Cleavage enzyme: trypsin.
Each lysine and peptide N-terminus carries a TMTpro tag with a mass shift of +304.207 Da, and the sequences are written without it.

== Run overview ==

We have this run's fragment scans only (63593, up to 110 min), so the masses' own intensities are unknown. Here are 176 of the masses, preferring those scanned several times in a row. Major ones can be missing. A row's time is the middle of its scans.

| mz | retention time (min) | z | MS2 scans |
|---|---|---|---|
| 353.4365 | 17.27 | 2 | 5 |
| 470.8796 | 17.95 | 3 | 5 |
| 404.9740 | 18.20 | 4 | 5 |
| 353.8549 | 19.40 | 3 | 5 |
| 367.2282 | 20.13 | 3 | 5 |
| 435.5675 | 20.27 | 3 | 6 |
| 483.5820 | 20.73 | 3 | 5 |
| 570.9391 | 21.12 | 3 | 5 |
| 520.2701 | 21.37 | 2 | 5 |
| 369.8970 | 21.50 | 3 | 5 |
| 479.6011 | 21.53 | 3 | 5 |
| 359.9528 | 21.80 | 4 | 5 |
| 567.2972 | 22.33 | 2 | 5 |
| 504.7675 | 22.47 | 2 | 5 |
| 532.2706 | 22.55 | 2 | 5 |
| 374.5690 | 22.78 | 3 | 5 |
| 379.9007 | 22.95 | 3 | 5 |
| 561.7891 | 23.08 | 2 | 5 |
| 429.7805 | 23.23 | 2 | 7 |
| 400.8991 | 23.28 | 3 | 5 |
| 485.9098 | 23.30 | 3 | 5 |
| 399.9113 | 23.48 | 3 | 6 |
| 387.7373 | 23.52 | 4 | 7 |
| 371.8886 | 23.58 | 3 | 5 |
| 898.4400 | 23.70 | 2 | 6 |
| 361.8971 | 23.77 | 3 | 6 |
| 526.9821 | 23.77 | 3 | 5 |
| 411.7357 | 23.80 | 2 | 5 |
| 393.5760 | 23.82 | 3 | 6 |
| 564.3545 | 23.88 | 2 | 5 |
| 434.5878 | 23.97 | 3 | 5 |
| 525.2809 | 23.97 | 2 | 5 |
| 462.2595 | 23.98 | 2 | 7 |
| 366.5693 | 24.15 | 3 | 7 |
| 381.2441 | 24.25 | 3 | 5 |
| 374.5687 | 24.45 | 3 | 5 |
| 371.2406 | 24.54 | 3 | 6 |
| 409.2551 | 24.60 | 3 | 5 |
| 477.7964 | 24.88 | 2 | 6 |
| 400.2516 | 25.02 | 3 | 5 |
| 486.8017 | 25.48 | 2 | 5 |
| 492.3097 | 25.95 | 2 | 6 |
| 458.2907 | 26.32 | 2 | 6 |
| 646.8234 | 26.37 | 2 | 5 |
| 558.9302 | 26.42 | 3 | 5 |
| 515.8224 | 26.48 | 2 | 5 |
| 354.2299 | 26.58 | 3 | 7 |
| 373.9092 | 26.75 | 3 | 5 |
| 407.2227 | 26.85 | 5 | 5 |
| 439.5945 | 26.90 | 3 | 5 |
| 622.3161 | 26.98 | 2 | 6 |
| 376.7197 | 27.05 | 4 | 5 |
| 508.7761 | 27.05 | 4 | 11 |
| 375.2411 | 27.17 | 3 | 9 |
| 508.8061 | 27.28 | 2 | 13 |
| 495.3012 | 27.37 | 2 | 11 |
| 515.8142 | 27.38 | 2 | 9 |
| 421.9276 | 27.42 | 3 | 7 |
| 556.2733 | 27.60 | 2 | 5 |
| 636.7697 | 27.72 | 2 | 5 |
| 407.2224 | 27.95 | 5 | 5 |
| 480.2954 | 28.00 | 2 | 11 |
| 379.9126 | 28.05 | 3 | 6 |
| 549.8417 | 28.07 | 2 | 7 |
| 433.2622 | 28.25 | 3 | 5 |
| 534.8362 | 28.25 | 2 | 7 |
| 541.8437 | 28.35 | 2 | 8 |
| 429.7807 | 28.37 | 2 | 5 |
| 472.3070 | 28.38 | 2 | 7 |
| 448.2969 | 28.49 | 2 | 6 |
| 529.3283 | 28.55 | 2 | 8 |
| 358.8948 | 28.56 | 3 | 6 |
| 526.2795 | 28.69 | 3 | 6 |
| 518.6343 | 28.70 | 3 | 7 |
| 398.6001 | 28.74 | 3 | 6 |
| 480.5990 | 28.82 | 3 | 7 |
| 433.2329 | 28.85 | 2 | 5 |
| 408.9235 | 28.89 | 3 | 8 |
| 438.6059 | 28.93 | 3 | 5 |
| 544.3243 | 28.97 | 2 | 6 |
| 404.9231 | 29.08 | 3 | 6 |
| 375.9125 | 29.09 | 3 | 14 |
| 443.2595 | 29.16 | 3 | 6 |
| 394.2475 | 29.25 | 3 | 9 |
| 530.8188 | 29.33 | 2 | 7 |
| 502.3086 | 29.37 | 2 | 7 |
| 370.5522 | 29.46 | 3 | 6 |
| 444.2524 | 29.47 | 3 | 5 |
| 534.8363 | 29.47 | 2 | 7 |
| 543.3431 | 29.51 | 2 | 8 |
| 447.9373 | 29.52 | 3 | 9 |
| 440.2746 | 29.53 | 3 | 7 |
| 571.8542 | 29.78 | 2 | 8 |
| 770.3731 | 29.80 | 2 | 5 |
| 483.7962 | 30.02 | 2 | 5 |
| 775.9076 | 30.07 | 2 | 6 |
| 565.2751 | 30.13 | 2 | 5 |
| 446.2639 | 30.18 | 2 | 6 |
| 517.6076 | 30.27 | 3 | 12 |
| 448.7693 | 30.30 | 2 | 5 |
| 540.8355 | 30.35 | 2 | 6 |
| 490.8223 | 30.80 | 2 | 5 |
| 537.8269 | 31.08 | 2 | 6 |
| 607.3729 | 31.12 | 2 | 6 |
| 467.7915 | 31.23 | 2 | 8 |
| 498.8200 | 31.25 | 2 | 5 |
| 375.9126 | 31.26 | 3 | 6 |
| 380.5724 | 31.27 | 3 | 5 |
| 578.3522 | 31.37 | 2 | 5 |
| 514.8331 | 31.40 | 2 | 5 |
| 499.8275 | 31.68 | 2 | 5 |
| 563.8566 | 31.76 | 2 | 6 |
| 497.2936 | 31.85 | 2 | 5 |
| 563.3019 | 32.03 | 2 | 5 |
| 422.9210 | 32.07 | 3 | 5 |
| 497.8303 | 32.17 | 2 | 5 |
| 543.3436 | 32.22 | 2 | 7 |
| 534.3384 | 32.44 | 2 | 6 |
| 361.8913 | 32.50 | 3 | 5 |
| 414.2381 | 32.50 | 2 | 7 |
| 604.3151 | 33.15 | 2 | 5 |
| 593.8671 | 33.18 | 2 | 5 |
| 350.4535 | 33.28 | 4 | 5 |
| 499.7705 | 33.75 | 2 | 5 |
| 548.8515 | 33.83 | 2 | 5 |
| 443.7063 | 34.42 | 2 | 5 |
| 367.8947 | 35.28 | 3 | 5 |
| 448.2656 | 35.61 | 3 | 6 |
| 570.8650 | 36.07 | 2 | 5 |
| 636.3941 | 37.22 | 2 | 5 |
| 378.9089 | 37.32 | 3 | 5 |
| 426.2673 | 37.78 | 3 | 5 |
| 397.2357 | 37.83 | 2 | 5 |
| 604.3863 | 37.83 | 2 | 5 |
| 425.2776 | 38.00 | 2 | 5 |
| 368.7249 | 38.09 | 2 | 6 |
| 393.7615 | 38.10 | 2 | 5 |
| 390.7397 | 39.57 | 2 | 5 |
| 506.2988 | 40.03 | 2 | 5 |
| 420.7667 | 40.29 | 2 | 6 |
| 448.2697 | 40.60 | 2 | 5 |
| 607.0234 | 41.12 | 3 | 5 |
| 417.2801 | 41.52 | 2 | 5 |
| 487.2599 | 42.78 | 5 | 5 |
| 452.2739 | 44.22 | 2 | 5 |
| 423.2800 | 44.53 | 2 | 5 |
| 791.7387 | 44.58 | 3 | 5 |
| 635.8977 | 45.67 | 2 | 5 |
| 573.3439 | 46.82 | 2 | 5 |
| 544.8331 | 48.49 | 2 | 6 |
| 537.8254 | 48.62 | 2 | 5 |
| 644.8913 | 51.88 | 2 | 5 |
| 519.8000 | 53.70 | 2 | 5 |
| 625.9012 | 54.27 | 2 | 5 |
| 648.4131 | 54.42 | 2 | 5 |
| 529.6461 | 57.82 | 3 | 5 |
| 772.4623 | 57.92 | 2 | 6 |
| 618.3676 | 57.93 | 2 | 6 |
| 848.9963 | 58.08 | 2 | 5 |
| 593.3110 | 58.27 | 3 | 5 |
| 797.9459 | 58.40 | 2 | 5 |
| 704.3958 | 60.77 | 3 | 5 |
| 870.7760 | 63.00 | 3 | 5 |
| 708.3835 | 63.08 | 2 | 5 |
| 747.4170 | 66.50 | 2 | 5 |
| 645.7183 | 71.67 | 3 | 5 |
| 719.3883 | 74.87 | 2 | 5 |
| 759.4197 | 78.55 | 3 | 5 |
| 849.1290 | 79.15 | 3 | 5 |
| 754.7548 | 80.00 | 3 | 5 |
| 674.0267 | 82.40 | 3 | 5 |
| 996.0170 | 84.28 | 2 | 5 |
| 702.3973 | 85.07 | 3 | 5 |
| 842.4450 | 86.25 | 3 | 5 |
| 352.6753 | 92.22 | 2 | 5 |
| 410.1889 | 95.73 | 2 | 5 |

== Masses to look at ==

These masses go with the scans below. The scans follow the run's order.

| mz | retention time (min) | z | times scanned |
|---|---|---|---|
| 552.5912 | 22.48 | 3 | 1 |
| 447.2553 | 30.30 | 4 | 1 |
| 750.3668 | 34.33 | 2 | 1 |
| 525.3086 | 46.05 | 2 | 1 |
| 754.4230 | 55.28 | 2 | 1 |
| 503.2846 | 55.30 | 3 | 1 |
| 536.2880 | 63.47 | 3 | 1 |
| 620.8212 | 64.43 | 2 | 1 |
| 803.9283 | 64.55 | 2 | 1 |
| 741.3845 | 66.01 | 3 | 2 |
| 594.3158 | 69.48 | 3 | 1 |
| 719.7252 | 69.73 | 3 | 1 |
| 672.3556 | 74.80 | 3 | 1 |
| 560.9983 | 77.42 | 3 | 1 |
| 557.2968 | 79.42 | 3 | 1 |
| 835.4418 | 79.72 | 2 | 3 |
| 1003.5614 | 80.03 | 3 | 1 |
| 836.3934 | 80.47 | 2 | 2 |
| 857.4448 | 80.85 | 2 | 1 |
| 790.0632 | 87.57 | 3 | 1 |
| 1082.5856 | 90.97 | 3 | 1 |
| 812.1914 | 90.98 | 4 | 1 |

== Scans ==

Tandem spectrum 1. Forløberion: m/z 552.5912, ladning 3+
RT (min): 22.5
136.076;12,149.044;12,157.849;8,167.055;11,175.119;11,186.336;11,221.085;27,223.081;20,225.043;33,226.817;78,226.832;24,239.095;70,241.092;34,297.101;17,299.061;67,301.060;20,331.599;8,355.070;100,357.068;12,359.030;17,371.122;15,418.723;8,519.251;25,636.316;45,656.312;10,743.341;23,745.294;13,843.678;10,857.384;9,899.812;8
Ions assigned: imm. Y (136.08); y1 (175.12); y4 (519.25); b3 (636.32); y5 (656.31); y6 (743.34); y7 (857.38)
Interpretation: SEDYNSHNTER (prob. 0.99)

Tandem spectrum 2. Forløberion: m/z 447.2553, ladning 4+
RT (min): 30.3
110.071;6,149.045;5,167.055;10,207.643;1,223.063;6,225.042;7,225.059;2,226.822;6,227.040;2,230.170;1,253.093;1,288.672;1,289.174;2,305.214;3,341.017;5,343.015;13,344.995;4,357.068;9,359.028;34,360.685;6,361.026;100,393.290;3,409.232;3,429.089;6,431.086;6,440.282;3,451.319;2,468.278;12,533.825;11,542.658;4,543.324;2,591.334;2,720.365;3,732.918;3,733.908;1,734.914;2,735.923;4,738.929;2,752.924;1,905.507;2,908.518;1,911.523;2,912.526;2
Ions assigned: imm. H (110.07); intact tag (305.21); b3(2+) (360.69); y3 (409.23); a1 (440.28); b1 (468.28); y6(2+) (533.83); y7(2+) (591.33); b3 (720.37)
Interpretation: YHDPQKPHR (prob. 0.98)

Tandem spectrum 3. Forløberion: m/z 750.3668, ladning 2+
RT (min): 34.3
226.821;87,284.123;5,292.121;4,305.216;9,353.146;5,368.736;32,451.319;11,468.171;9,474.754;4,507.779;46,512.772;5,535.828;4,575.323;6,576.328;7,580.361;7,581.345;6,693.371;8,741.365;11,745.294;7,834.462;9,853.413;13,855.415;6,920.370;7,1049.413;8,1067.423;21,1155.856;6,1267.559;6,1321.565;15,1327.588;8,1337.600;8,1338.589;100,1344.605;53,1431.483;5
Ions assigned: -
Interpretation: none found

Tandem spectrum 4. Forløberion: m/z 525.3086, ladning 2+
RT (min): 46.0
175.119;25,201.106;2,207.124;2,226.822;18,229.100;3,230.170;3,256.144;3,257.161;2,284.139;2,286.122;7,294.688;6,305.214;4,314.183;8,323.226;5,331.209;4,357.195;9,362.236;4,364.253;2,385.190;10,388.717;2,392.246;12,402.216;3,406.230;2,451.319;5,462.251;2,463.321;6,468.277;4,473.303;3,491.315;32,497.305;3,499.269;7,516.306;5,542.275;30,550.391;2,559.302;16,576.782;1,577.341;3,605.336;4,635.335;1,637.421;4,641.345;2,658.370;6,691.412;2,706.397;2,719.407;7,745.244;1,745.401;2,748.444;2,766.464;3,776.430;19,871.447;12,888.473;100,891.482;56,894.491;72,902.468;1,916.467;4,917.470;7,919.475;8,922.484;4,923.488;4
Ions assigned: y1 (175.12); y2-NH3 (257.16); int. PMG (286.12); intact tag (305.21); y3-NH3 (314.18); y3 (331.21); a1 (364.25); int. VPMG (385.19); b1 (392.25); y4 (462.25); a2 (463.32); b2-H2O (473.30); b2 (491.32); prec-H2O(2+) (516.31); y5-NH3 (542.28); y5 (559.30); y6-NH3 (641.35); y6 (658.37); a4 (691.41); b4 (719.41); b5 (776.43)
Interpretation: SVPMGVR (prob. 0.99)

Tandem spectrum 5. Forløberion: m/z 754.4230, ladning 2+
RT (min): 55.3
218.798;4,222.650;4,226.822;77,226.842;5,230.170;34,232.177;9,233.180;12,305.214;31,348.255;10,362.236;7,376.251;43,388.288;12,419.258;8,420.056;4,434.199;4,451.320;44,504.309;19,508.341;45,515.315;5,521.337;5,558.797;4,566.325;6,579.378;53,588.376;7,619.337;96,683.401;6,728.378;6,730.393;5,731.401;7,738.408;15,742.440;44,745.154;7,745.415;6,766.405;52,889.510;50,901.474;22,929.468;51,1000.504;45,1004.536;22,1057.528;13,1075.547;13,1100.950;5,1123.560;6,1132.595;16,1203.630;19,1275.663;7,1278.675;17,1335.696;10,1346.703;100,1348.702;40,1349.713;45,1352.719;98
Ions assigned: intact tag (305.21); a1 (348.26); b1 (376.25); y1 (451.32); b2 (504.31); y2 (508.34); y3 (579.38); b3 (619.34); a4 (738.41); y4 (742.44); prec-H2O(2+) (745.42); b4 (766.41); y5 (889.51); a5 (901.47); b5 (929.47); b6 (1000.50); y6 (1004.54); b7 (1057.53); y7 (1132.60)
Interpretation: AQDFYAGK (prob. 0.99)

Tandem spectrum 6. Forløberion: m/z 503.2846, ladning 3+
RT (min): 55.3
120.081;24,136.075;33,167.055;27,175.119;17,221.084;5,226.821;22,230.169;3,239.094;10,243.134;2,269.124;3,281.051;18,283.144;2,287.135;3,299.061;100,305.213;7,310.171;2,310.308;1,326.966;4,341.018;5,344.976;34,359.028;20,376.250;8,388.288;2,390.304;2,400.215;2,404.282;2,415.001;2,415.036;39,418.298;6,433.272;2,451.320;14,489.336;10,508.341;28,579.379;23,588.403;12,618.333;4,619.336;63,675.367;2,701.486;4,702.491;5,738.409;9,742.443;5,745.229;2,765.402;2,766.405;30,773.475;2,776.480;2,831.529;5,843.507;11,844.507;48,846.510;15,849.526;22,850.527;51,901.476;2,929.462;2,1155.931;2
Same neutral mass as scan 5, in a different charge state and at about the same time. Shared peaks include scan 5's b1, b3, b4, b5, y1, y2, y3 and y4.
Ions assigned: imm. F (120.08); imm. Y (136.08); intact tag (305.21); b1 (376.25); y1 (451.32); y2 (508.34); y3 (579.38); b3 (619.34); a4 (738.41); y4 (742.44); b4 (766.41); a5 (901.48); b5 (929.46)
Interpretation: AQDFYAGK (prob. 0.99)

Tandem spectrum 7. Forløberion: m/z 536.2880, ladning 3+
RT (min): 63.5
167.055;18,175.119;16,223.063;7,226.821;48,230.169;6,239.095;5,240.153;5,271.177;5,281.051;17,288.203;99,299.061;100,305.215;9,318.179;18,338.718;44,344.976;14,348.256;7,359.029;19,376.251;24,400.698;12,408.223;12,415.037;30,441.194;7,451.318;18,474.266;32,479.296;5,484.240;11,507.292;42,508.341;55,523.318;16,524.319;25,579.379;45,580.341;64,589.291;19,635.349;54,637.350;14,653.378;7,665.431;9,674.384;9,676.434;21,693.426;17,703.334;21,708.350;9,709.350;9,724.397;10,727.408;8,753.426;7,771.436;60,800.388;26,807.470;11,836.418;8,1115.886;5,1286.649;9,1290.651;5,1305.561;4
Ions assigned: y1 (175.12); y2-NH3 (271.18); y2 (288.20); intact tag (305.22); int. FGL (318.18); a1 (348.26); b1 (376.25); y7(2+) (400.70); y4 (474.27); b2 (523.32); b3 (580.34); y5 (589.29); a4 (665.43); b4 (693.43); y6 (703.33); y7 (800.39); b5 (807.47)
Interpretation: AFGLNPNN[Deamidated]GELR (prob. 0.98)

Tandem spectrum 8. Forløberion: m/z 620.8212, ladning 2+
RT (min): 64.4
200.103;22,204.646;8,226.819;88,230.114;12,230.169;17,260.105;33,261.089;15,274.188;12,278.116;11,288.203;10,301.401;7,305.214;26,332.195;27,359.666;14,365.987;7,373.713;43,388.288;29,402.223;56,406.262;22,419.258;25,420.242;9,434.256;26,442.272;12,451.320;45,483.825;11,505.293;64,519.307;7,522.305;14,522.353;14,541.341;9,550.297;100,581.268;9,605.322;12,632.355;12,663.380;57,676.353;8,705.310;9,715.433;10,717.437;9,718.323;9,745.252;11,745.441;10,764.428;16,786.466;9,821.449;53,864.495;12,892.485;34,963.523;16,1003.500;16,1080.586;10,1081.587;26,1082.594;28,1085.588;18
Ions assigned: int. GAA (200.10); int. TGA (230.11); y2-H2O (260.11); y2-NH3 (261.09); y2 (278.12); intact tag (305.21); b1 (419.26); a2 (522.31); b2 (550.30); b3 (663.38); b4 (764.43); b5 (821.45); a6 (864.50); b6 (892.49); b7 (963.52)
Interpretation: NMITGAAQM (prob. 0.99)

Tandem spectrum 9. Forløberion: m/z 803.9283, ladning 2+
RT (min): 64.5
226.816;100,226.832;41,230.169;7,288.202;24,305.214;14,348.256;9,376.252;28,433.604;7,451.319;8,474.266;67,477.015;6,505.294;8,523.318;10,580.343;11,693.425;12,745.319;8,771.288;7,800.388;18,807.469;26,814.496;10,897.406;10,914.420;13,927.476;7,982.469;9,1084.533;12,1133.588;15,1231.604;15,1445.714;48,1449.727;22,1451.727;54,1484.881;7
The same neutral mass as scan 7, at another charge. The peaks in common include scan 7's b1, b2, b3, b4, b5, y2, y4 and y7.
Ions assigned: y2 (288.20); intact tag (305.21); a1 (348.26); b1 (376.25); y4 (474.27); b2 (523.32); b3 (580.34); b4 (693.43); y7 (800.39); b5 (807.47); y8-NH3 (897.41); y10 (1084.53); b8 (1133.59); y11 (1231.60)
Interpretation: AFGLNPNN[Deamidated]GELR (prob. 0.99)

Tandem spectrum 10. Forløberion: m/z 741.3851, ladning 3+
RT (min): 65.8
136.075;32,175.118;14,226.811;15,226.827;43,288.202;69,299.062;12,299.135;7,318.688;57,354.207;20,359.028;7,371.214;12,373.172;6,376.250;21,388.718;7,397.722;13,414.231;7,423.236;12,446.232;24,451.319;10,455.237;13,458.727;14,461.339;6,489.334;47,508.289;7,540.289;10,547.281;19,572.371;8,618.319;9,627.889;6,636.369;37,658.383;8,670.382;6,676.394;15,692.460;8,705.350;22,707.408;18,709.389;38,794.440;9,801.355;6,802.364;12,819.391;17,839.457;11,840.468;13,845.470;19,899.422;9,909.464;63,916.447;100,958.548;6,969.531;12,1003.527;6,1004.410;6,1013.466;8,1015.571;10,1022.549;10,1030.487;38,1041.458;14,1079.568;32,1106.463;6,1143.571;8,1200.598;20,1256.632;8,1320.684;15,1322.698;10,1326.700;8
Ions assigned: y1 (175.12); y2 (288.20); int. PNS (299.14); int. SDLG (373.17); b1 (376.25); y9(2+) (458.73); a2 (461.34); b2 (489.33); y5 (547.28); b3-CH4SO (572.37); y6 (618.32); b3 (636.37); y7 (705.35); b4 (707.41); b5 (794.44); y8-NH3 (802.36); y8 (819.39); b6-CH4SO (845.47); y9-NH3 (899.42); b6 (909.46); y9 (916.45); b7-CH4SO (958.55); y10-NH3 (1013.47); b8-CH4SO (1015.57); b7 (1022.55); y10 (1030.49); b8 (1079.57); y11 (1143.57); y12 (1200.60)
Interpretation: AIM[Oxidation]ASDLGLNPNSAGSDIR (prob. 0.99)

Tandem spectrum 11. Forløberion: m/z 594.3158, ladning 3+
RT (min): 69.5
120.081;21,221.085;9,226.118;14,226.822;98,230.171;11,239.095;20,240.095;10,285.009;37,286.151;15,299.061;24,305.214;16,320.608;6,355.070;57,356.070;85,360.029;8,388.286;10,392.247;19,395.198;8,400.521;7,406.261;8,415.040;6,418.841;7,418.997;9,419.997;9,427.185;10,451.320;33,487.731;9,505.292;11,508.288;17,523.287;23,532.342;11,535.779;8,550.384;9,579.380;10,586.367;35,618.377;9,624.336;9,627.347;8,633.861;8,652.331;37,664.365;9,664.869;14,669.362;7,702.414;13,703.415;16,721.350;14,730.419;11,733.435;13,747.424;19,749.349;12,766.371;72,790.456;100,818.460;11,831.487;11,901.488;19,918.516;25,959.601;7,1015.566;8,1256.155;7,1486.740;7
Ions assigned: imm. F (120.08); y2-NH3 (286.15); intact tag (305.21); b1 (392.25); y9(2+) (508.29); b2 (523.29); y5 (586.37); a3 (624.34); b3 (652.33); y6 (733.44); b4-NH3 (749.35); b4 (766.37); y7 (790.46); y8-NH3 (901.49); y8 (918.52); y9 (1015.57)
Interpretation: SMENPQGFGLLQR (prob. 0.99)

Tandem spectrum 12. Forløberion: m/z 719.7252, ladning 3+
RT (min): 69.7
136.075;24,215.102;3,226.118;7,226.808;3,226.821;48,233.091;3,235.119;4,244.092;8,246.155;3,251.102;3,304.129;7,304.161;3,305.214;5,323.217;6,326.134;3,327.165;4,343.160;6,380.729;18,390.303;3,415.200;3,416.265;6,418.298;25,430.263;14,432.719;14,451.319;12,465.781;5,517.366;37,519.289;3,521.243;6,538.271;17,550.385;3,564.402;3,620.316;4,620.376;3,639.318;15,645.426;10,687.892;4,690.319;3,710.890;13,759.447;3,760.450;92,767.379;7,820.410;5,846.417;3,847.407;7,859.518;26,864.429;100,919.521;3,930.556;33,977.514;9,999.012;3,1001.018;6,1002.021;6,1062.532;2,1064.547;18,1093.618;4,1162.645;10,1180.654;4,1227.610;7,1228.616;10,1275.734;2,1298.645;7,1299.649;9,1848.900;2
Ions assigned: imm. Y (136.08); int. DV (215.10); int. PQ (226.12); int. YS-H2O (233.09); int. PH (235.12); int. QD (244.09); int. YS (251.10); y2 (304.16); intact tag (305.21); int. PQT (327.17); int. VQD (343.16); a1 (390.30); b1 (418.30); y7(2+) (432.72); b2 (517.37); y4-NH3 (521.24); y4 (538.27); y5 (639.32); b3 (645.43); int. PQTPHE (690.32); b4 (760.45); y6 (767.38); y7-H2O (846.42); y7-NH3 (847.41); b5 (859.52); y7 (864.43); b6 (930.56); y8 (977.51); y9 (1064.55); b7 (1093.62); b8-H2O (1162.65); b8 (1180.65); y10 (1227.61); y10+i (1228.62); b9-H2O (1275.73); y11 (1298.65); y11+i (1299.65)
Interpretation: LVQDVAYSLPQTPHER (prob. 0.99)

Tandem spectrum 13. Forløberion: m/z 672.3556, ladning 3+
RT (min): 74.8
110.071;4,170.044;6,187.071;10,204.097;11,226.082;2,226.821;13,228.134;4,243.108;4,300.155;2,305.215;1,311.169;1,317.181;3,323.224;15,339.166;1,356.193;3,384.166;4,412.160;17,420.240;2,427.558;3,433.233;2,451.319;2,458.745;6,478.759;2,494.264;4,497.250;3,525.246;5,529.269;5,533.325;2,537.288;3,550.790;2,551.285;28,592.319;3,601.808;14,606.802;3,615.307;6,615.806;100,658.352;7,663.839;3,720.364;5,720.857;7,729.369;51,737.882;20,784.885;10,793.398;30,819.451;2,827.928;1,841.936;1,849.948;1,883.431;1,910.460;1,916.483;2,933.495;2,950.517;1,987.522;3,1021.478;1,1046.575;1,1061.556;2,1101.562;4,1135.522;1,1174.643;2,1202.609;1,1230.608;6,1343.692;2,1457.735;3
Ions assigned: -
Interpretation: no reliable match

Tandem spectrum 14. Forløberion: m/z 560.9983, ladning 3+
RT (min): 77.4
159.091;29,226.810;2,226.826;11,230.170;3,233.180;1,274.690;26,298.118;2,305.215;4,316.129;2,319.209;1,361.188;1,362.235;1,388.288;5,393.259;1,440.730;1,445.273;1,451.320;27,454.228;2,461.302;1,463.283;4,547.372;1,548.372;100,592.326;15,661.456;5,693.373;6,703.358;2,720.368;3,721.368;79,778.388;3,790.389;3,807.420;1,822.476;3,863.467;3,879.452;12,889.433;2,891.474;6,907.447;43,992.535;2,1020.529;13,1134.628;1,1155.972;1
Ions assigned: imm. W (159.09); y2(2+) (274.69); int. EW-H2O (298.12); intact tag (305.22); int. EW (316.13); b1 (362.24); b2-H2O (445.27); y1 (451.32); b2 (463.28); y2 (548.37); b3 (592.33); y3 (661.46); a4 (693.37); b4-H2O (703.36); b4 (721.37); a5 (879.45); b5-H2O (889.43); b5 (907.45); a6 (992.54); b6 (1020.53)
Interpretation: GTEEWLIPK (prob. 0.99)

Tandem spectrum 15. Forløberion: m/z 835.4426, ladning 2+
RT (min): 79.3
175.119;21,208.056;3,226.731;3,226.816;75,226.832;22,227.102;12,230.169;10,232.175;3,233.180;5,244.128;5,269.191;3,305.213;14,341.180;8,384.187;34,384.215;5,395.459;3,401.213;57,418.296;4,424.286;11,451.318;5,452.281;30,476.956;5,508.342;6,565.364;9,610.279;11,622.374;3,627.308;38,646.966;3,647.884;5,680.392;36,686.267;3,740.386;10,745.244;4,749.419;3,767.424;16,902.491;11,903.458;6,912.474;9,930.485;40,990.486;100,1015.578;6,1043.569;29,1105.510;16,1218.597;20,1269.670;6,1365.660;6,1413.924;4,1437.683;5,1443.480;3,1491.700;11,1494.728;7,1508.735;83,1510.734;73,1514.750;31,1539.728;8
Ions assigned: y1 (175.12); int. PE (227.10); intact tag (305.21); y3-NH3 (384.19); y3 (401.21); a1 (424.29); b1 (452.28); b2 (565.36); y5-NH3 (610.28); y5 (627.31); b3 (680.39); y6 (740.39); b4-H2O (749.42); b4 (767.42); a5 (902.49); y7 (903.46); b5-H2O (912.47); b5 (930.49); y8 (990.49); a6 (1015.58); b6 (1043.57); y9 (1105.51); y10 (1218.60); b8 (1269.67)
Interpretation: FLDSYIPEPER (prob. 0.99)

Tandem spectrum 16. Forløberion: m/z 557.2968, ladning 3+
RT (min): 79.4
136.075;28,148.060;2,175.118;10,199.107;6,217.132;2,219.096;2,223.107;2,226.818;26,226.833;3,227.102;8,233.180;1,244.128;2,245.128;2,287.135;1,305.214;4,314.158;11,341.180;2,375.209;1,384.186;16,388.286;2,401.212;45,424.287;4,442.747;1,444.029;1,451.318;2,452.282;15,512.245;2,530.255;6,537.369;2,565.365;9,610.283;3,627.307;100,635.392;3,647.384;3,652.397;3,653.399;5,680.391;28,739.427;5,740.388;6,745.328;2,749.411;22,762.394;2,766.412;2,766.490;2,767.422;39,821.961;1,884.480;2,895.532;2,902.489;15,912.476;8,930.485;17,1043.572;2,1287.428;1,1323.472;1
Same neutral mass as scan 15, in a different charge state and at about the same time. Recurring here: scan 15's b3, b4, b5, b6, y1, y3, y5 and y6.
Ions assigned: imm. Y (136.08); y1 (175.12); int. PE-CO (199.11); int. PE (227.10); y2-NH3 (287.14); intact tag (305.21); y5(2+) (314.16); y3-NH3 (384.19); y3 (401.21); a1 (424.29); b1 (452.28); y4-H2O (512.25); y4 (530.26); a2 (537.37); b2 (565.37); y5-NH3 (610.28); y5 (627.31); a3 (652.40); b3 (680.39); a4 (739.43); y6 (740.39); b4-H2O (749.41); b4 (767.42); a5 (902.49); b5-H2O (912.48); b5 (930.49); b6 (1043.57)
Interpretation: FLDSYIPEPER (prob. 0.99)

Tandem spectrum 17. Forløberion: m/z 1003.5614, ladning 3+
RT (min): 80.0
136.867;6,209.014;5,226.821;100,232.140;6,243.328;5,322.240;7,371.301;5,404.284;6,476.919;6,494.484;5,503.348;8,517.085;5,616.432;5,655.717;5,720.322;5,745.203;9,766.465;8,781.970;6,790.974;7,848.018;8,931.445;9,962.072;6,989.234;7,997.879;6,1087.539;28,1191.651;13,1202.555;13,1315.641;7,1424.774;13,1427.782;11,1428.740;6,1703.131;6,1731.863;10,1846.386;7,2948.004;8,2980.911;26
Ions assigned: y2 (232.14); b1 (404.28); b2 (503.35); b3 (616.43); b9-H2O(2+) (781.97); b9(2+) (790.97); y9 (931.45); prec-NH3(3+) (997.88); y11 (1087.54); y12 (1202.56); y13 (1315.64); y14 (1428.74); y17 (1731.86)
Interpretation: VVINKDTTTIIDGVGEEAAIQ[Deamidated]GR (prob. 0.80)

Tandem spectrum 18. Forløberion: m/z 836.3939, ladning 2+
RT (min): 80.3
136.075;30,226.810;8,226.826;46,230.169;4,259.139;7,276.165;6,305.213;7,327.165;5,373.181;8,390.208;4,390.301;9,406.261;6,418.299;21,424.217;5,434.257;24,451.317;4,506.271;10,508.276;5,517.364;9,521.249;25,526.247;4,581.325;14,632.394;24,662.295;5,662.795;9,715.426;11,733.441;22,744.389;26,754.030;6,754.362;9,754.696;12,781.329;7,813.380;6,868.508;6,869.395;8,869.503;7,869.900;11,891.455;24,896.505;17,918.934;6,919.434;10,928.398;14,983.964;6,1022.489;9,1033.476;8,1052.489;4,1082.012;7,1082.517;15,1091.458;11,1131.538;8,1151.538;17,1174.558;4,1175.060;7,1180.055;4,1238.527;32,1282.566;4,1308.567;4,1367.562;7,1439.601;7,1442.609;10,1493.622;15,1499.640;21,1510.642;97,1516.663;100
Ions assigned: imm. Y (136.08); y2-NH3 (259.14); y2 (276.17); intact tag (305.21); y3-NH3 (373.18); y3 (390.21); a1 (406.26); b1 (434.26); y4 (521.25); b2 (581.33); b3 (744.39); y6 (781.33); b4 (891.46); y7 (928.40); b5 (1022.49); y8 (1091.46); b6 (1151.54); y9 (1238.53); b7 (1282.57)
Interpretation: EFYFMEMNTR (prob. 0.99)
Likely interfering peptide: LVDTYPSPPTQVNWLGTDESGRDVMTR (4+, m/z 835.42): y4 (506.27); b2 (517.36); b3 (632.39); b4 (733.44); b5 (896.51)

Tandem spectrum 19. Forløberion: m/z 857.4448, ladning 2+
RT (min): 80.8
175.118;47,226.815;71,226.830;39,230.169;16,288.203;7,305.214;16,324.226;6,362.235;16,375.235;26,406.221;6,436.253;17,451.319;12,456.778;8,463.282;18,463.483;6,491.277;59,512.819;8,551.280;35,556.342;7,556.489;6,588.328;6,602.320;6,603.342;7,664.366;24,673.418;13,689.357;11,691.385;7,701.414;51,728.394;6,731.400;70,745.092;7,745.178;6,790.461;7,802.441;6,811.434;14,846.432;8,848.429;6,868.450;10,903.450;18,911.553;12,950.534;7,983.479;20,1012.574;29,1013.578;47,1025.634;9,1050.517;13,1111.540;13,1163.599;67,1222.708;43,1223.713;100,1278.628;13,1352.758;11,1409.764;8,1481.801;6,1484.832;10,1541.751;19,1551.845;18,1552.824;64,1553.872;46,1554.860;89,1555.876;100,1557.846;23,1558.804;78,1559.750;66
Ions assigned: y1 (175.12); y2 (288.20); intact tag (305.21); y3 (375.24); b1 (436.25); b2 (551.28); y5 (603.34); b3 (664.37); y6 (731.40); b4 (811.43); y7 (846.43); prec-H2O(2+) (848.43); b5 (868.45); y8 (903.45); b6 (983.48); y9 (1050.52); b7 (1111.54); y10 (1163.60); y11 (1278.63)
Interpretation: MDLFGDQVESLR (prob. 0.99)
Likely interfering peptide: GEPLPLLSQVAER (2+, m/z 857.00): b2 (491.28); b3 (588.33); y5 (602.32); y6 (689.36); b4 (701.41); y7 (802.44); b6 (911.55); y9 (1012.57); y11 (1222.71)

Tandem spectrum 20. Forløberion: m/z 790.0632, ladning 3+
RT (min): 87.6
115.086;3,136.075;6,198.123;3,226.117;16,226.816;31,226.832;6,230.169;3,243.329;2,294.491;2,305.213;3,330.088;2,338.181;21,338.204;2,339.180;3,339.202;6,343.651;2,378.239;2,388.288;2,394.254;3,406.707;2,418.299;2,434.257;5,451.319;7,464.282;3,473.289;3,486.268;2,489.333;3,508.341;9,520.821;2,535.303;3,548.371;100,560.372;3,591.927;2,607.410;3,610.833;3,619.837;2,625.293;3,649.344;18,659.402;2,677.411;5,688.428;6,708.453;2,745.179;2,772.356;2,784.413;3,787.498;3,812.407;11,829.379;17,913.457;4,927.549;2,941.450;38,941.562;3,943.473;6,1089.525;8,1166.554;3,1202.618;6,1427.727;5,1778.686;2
Ions assigned: imm. Y (136.08); intact tag (305.21); y2 (338.18); int. PQL (339.20); b1 (434.26); int. PQLF (486.27); b2 (535.30); y5 (625.29); b3 (649.34); y6 (772.36); a4 (784.41); b4 (812.41); y7 (829.38); a5 (913.46); b5 (941.45); y9 (1089.53); b7 (1166.55); y10 (1202.62); y12 (1427.73)
Interpretation: ETNYEPQLFLGFATDYR (prob. 0.99)

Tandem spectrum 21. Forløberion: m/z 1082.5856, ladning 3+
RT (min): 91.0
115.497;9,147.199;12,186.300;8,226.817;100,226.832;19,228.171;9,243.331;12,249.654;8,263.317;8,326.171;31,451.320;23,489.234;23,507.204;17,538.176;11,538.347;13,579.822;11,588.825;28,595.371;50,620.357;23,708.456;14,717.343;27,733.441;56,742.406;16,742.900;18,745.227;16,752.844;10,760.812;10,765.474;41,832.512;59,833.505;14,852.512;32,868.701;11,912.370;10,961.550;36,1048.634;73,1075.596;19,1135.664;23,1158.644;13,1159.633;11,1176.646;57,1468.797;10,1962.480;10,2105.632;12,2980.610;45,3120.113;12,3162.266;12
Ions assigned: int. PID (326.17); y1 (451.32); int. PIDY (489.23); y2 (538.35); y3 (595.37); b3 (620.36); y4 (708.46); int. PIDYLD (717.34); b4 (733.44); y5 (765.47); b5 (832.51); y6 (852.51); b6 (961.55); y8 (1048.63); b7 (1075.60); y9 (1135.66); b8-H2O (1158.64); b8 (1176.65); y12 (1468.80)
Interpretation: DTVLVENTPIDYLDFASPVSGLGSK (prob. 0.99)

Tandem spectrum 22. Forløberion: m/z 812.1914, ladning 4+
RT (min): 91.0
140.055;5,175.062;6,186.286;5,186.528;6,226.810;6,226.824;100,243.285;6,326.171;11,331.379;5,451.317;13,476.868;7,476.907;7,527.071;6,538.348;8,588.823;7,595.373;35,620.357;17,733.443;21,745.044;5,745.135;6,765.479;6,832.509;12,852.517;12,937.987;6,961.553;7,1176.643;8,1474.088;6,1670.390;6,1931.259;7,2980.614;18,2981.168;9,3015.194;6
Same neutral mass as scan 21, at another charge and at about the same time. Shared peaks include scan 21's b5, b6, b8, y1, y2, y3, y5 and y6.
Ions assigned: int. PID (326.17); y1 (451.32); y2 (538.35); y3 (595.37); b3 (620.36); b4 (733.44); y5 (765.48); b5 (832.51); y6 (852.52); b6 (961.55); b8 (1176.64)
Interpretation: DTVLVENTPIDYLDFASPVSGLGSK (prob. 0.90)

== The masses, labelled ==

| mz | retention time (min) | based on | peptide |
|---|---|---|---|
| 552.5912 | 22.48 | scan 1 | SEDYNSHNTER |
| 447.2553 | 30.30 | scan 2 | YHDPQKPHR |
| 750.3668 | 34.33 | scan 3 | not assigned |
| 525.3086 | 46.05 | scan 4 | SVPMGVR |
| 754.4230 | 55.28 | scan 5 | AQDFYAGK |
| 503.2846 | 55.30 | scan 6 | AQDFYAGK |
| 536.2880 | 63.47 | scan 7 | AFGLNPNN[Deamidated]GELR |
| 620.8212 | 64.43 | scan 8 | NMITGAAQM |
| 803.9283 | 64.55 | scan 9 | AFGLNPNN[Deamidated]GELR |
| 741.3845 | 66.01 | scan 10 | AIM[Oxidation]ASDLGLNPNSAGSDIR |
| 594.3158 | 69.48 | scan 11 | SMENPQGFGLLQR |
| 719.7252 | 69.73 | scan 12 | LVQDVAYSLPQTPHER |
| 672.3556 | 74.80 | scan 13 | not assigned |
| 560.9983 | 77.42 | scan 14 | GTEEWLIPK |
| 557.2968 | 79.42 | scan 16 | FLDSYIPEPER |
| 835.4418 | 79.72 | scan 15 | FLDSYIPEPER |
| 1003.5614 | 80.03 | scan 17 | VVINKDTTTIIDGVGEEAAIQ[Deamidated]GR (uncertain) |
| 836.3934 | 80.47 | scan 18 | EFYFMEMNTR |
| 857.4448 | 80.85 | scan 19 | MDLFGDQVESLR |
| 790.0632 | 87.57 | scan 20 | ETNYEPQLFLGFATDYR |
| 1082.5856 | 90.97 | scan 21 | DTVLVENTPIDYLDFASPVSGLGSK |
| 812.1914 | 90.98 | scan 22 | DTVLVENTPIDYLDFASPVSGLGSK |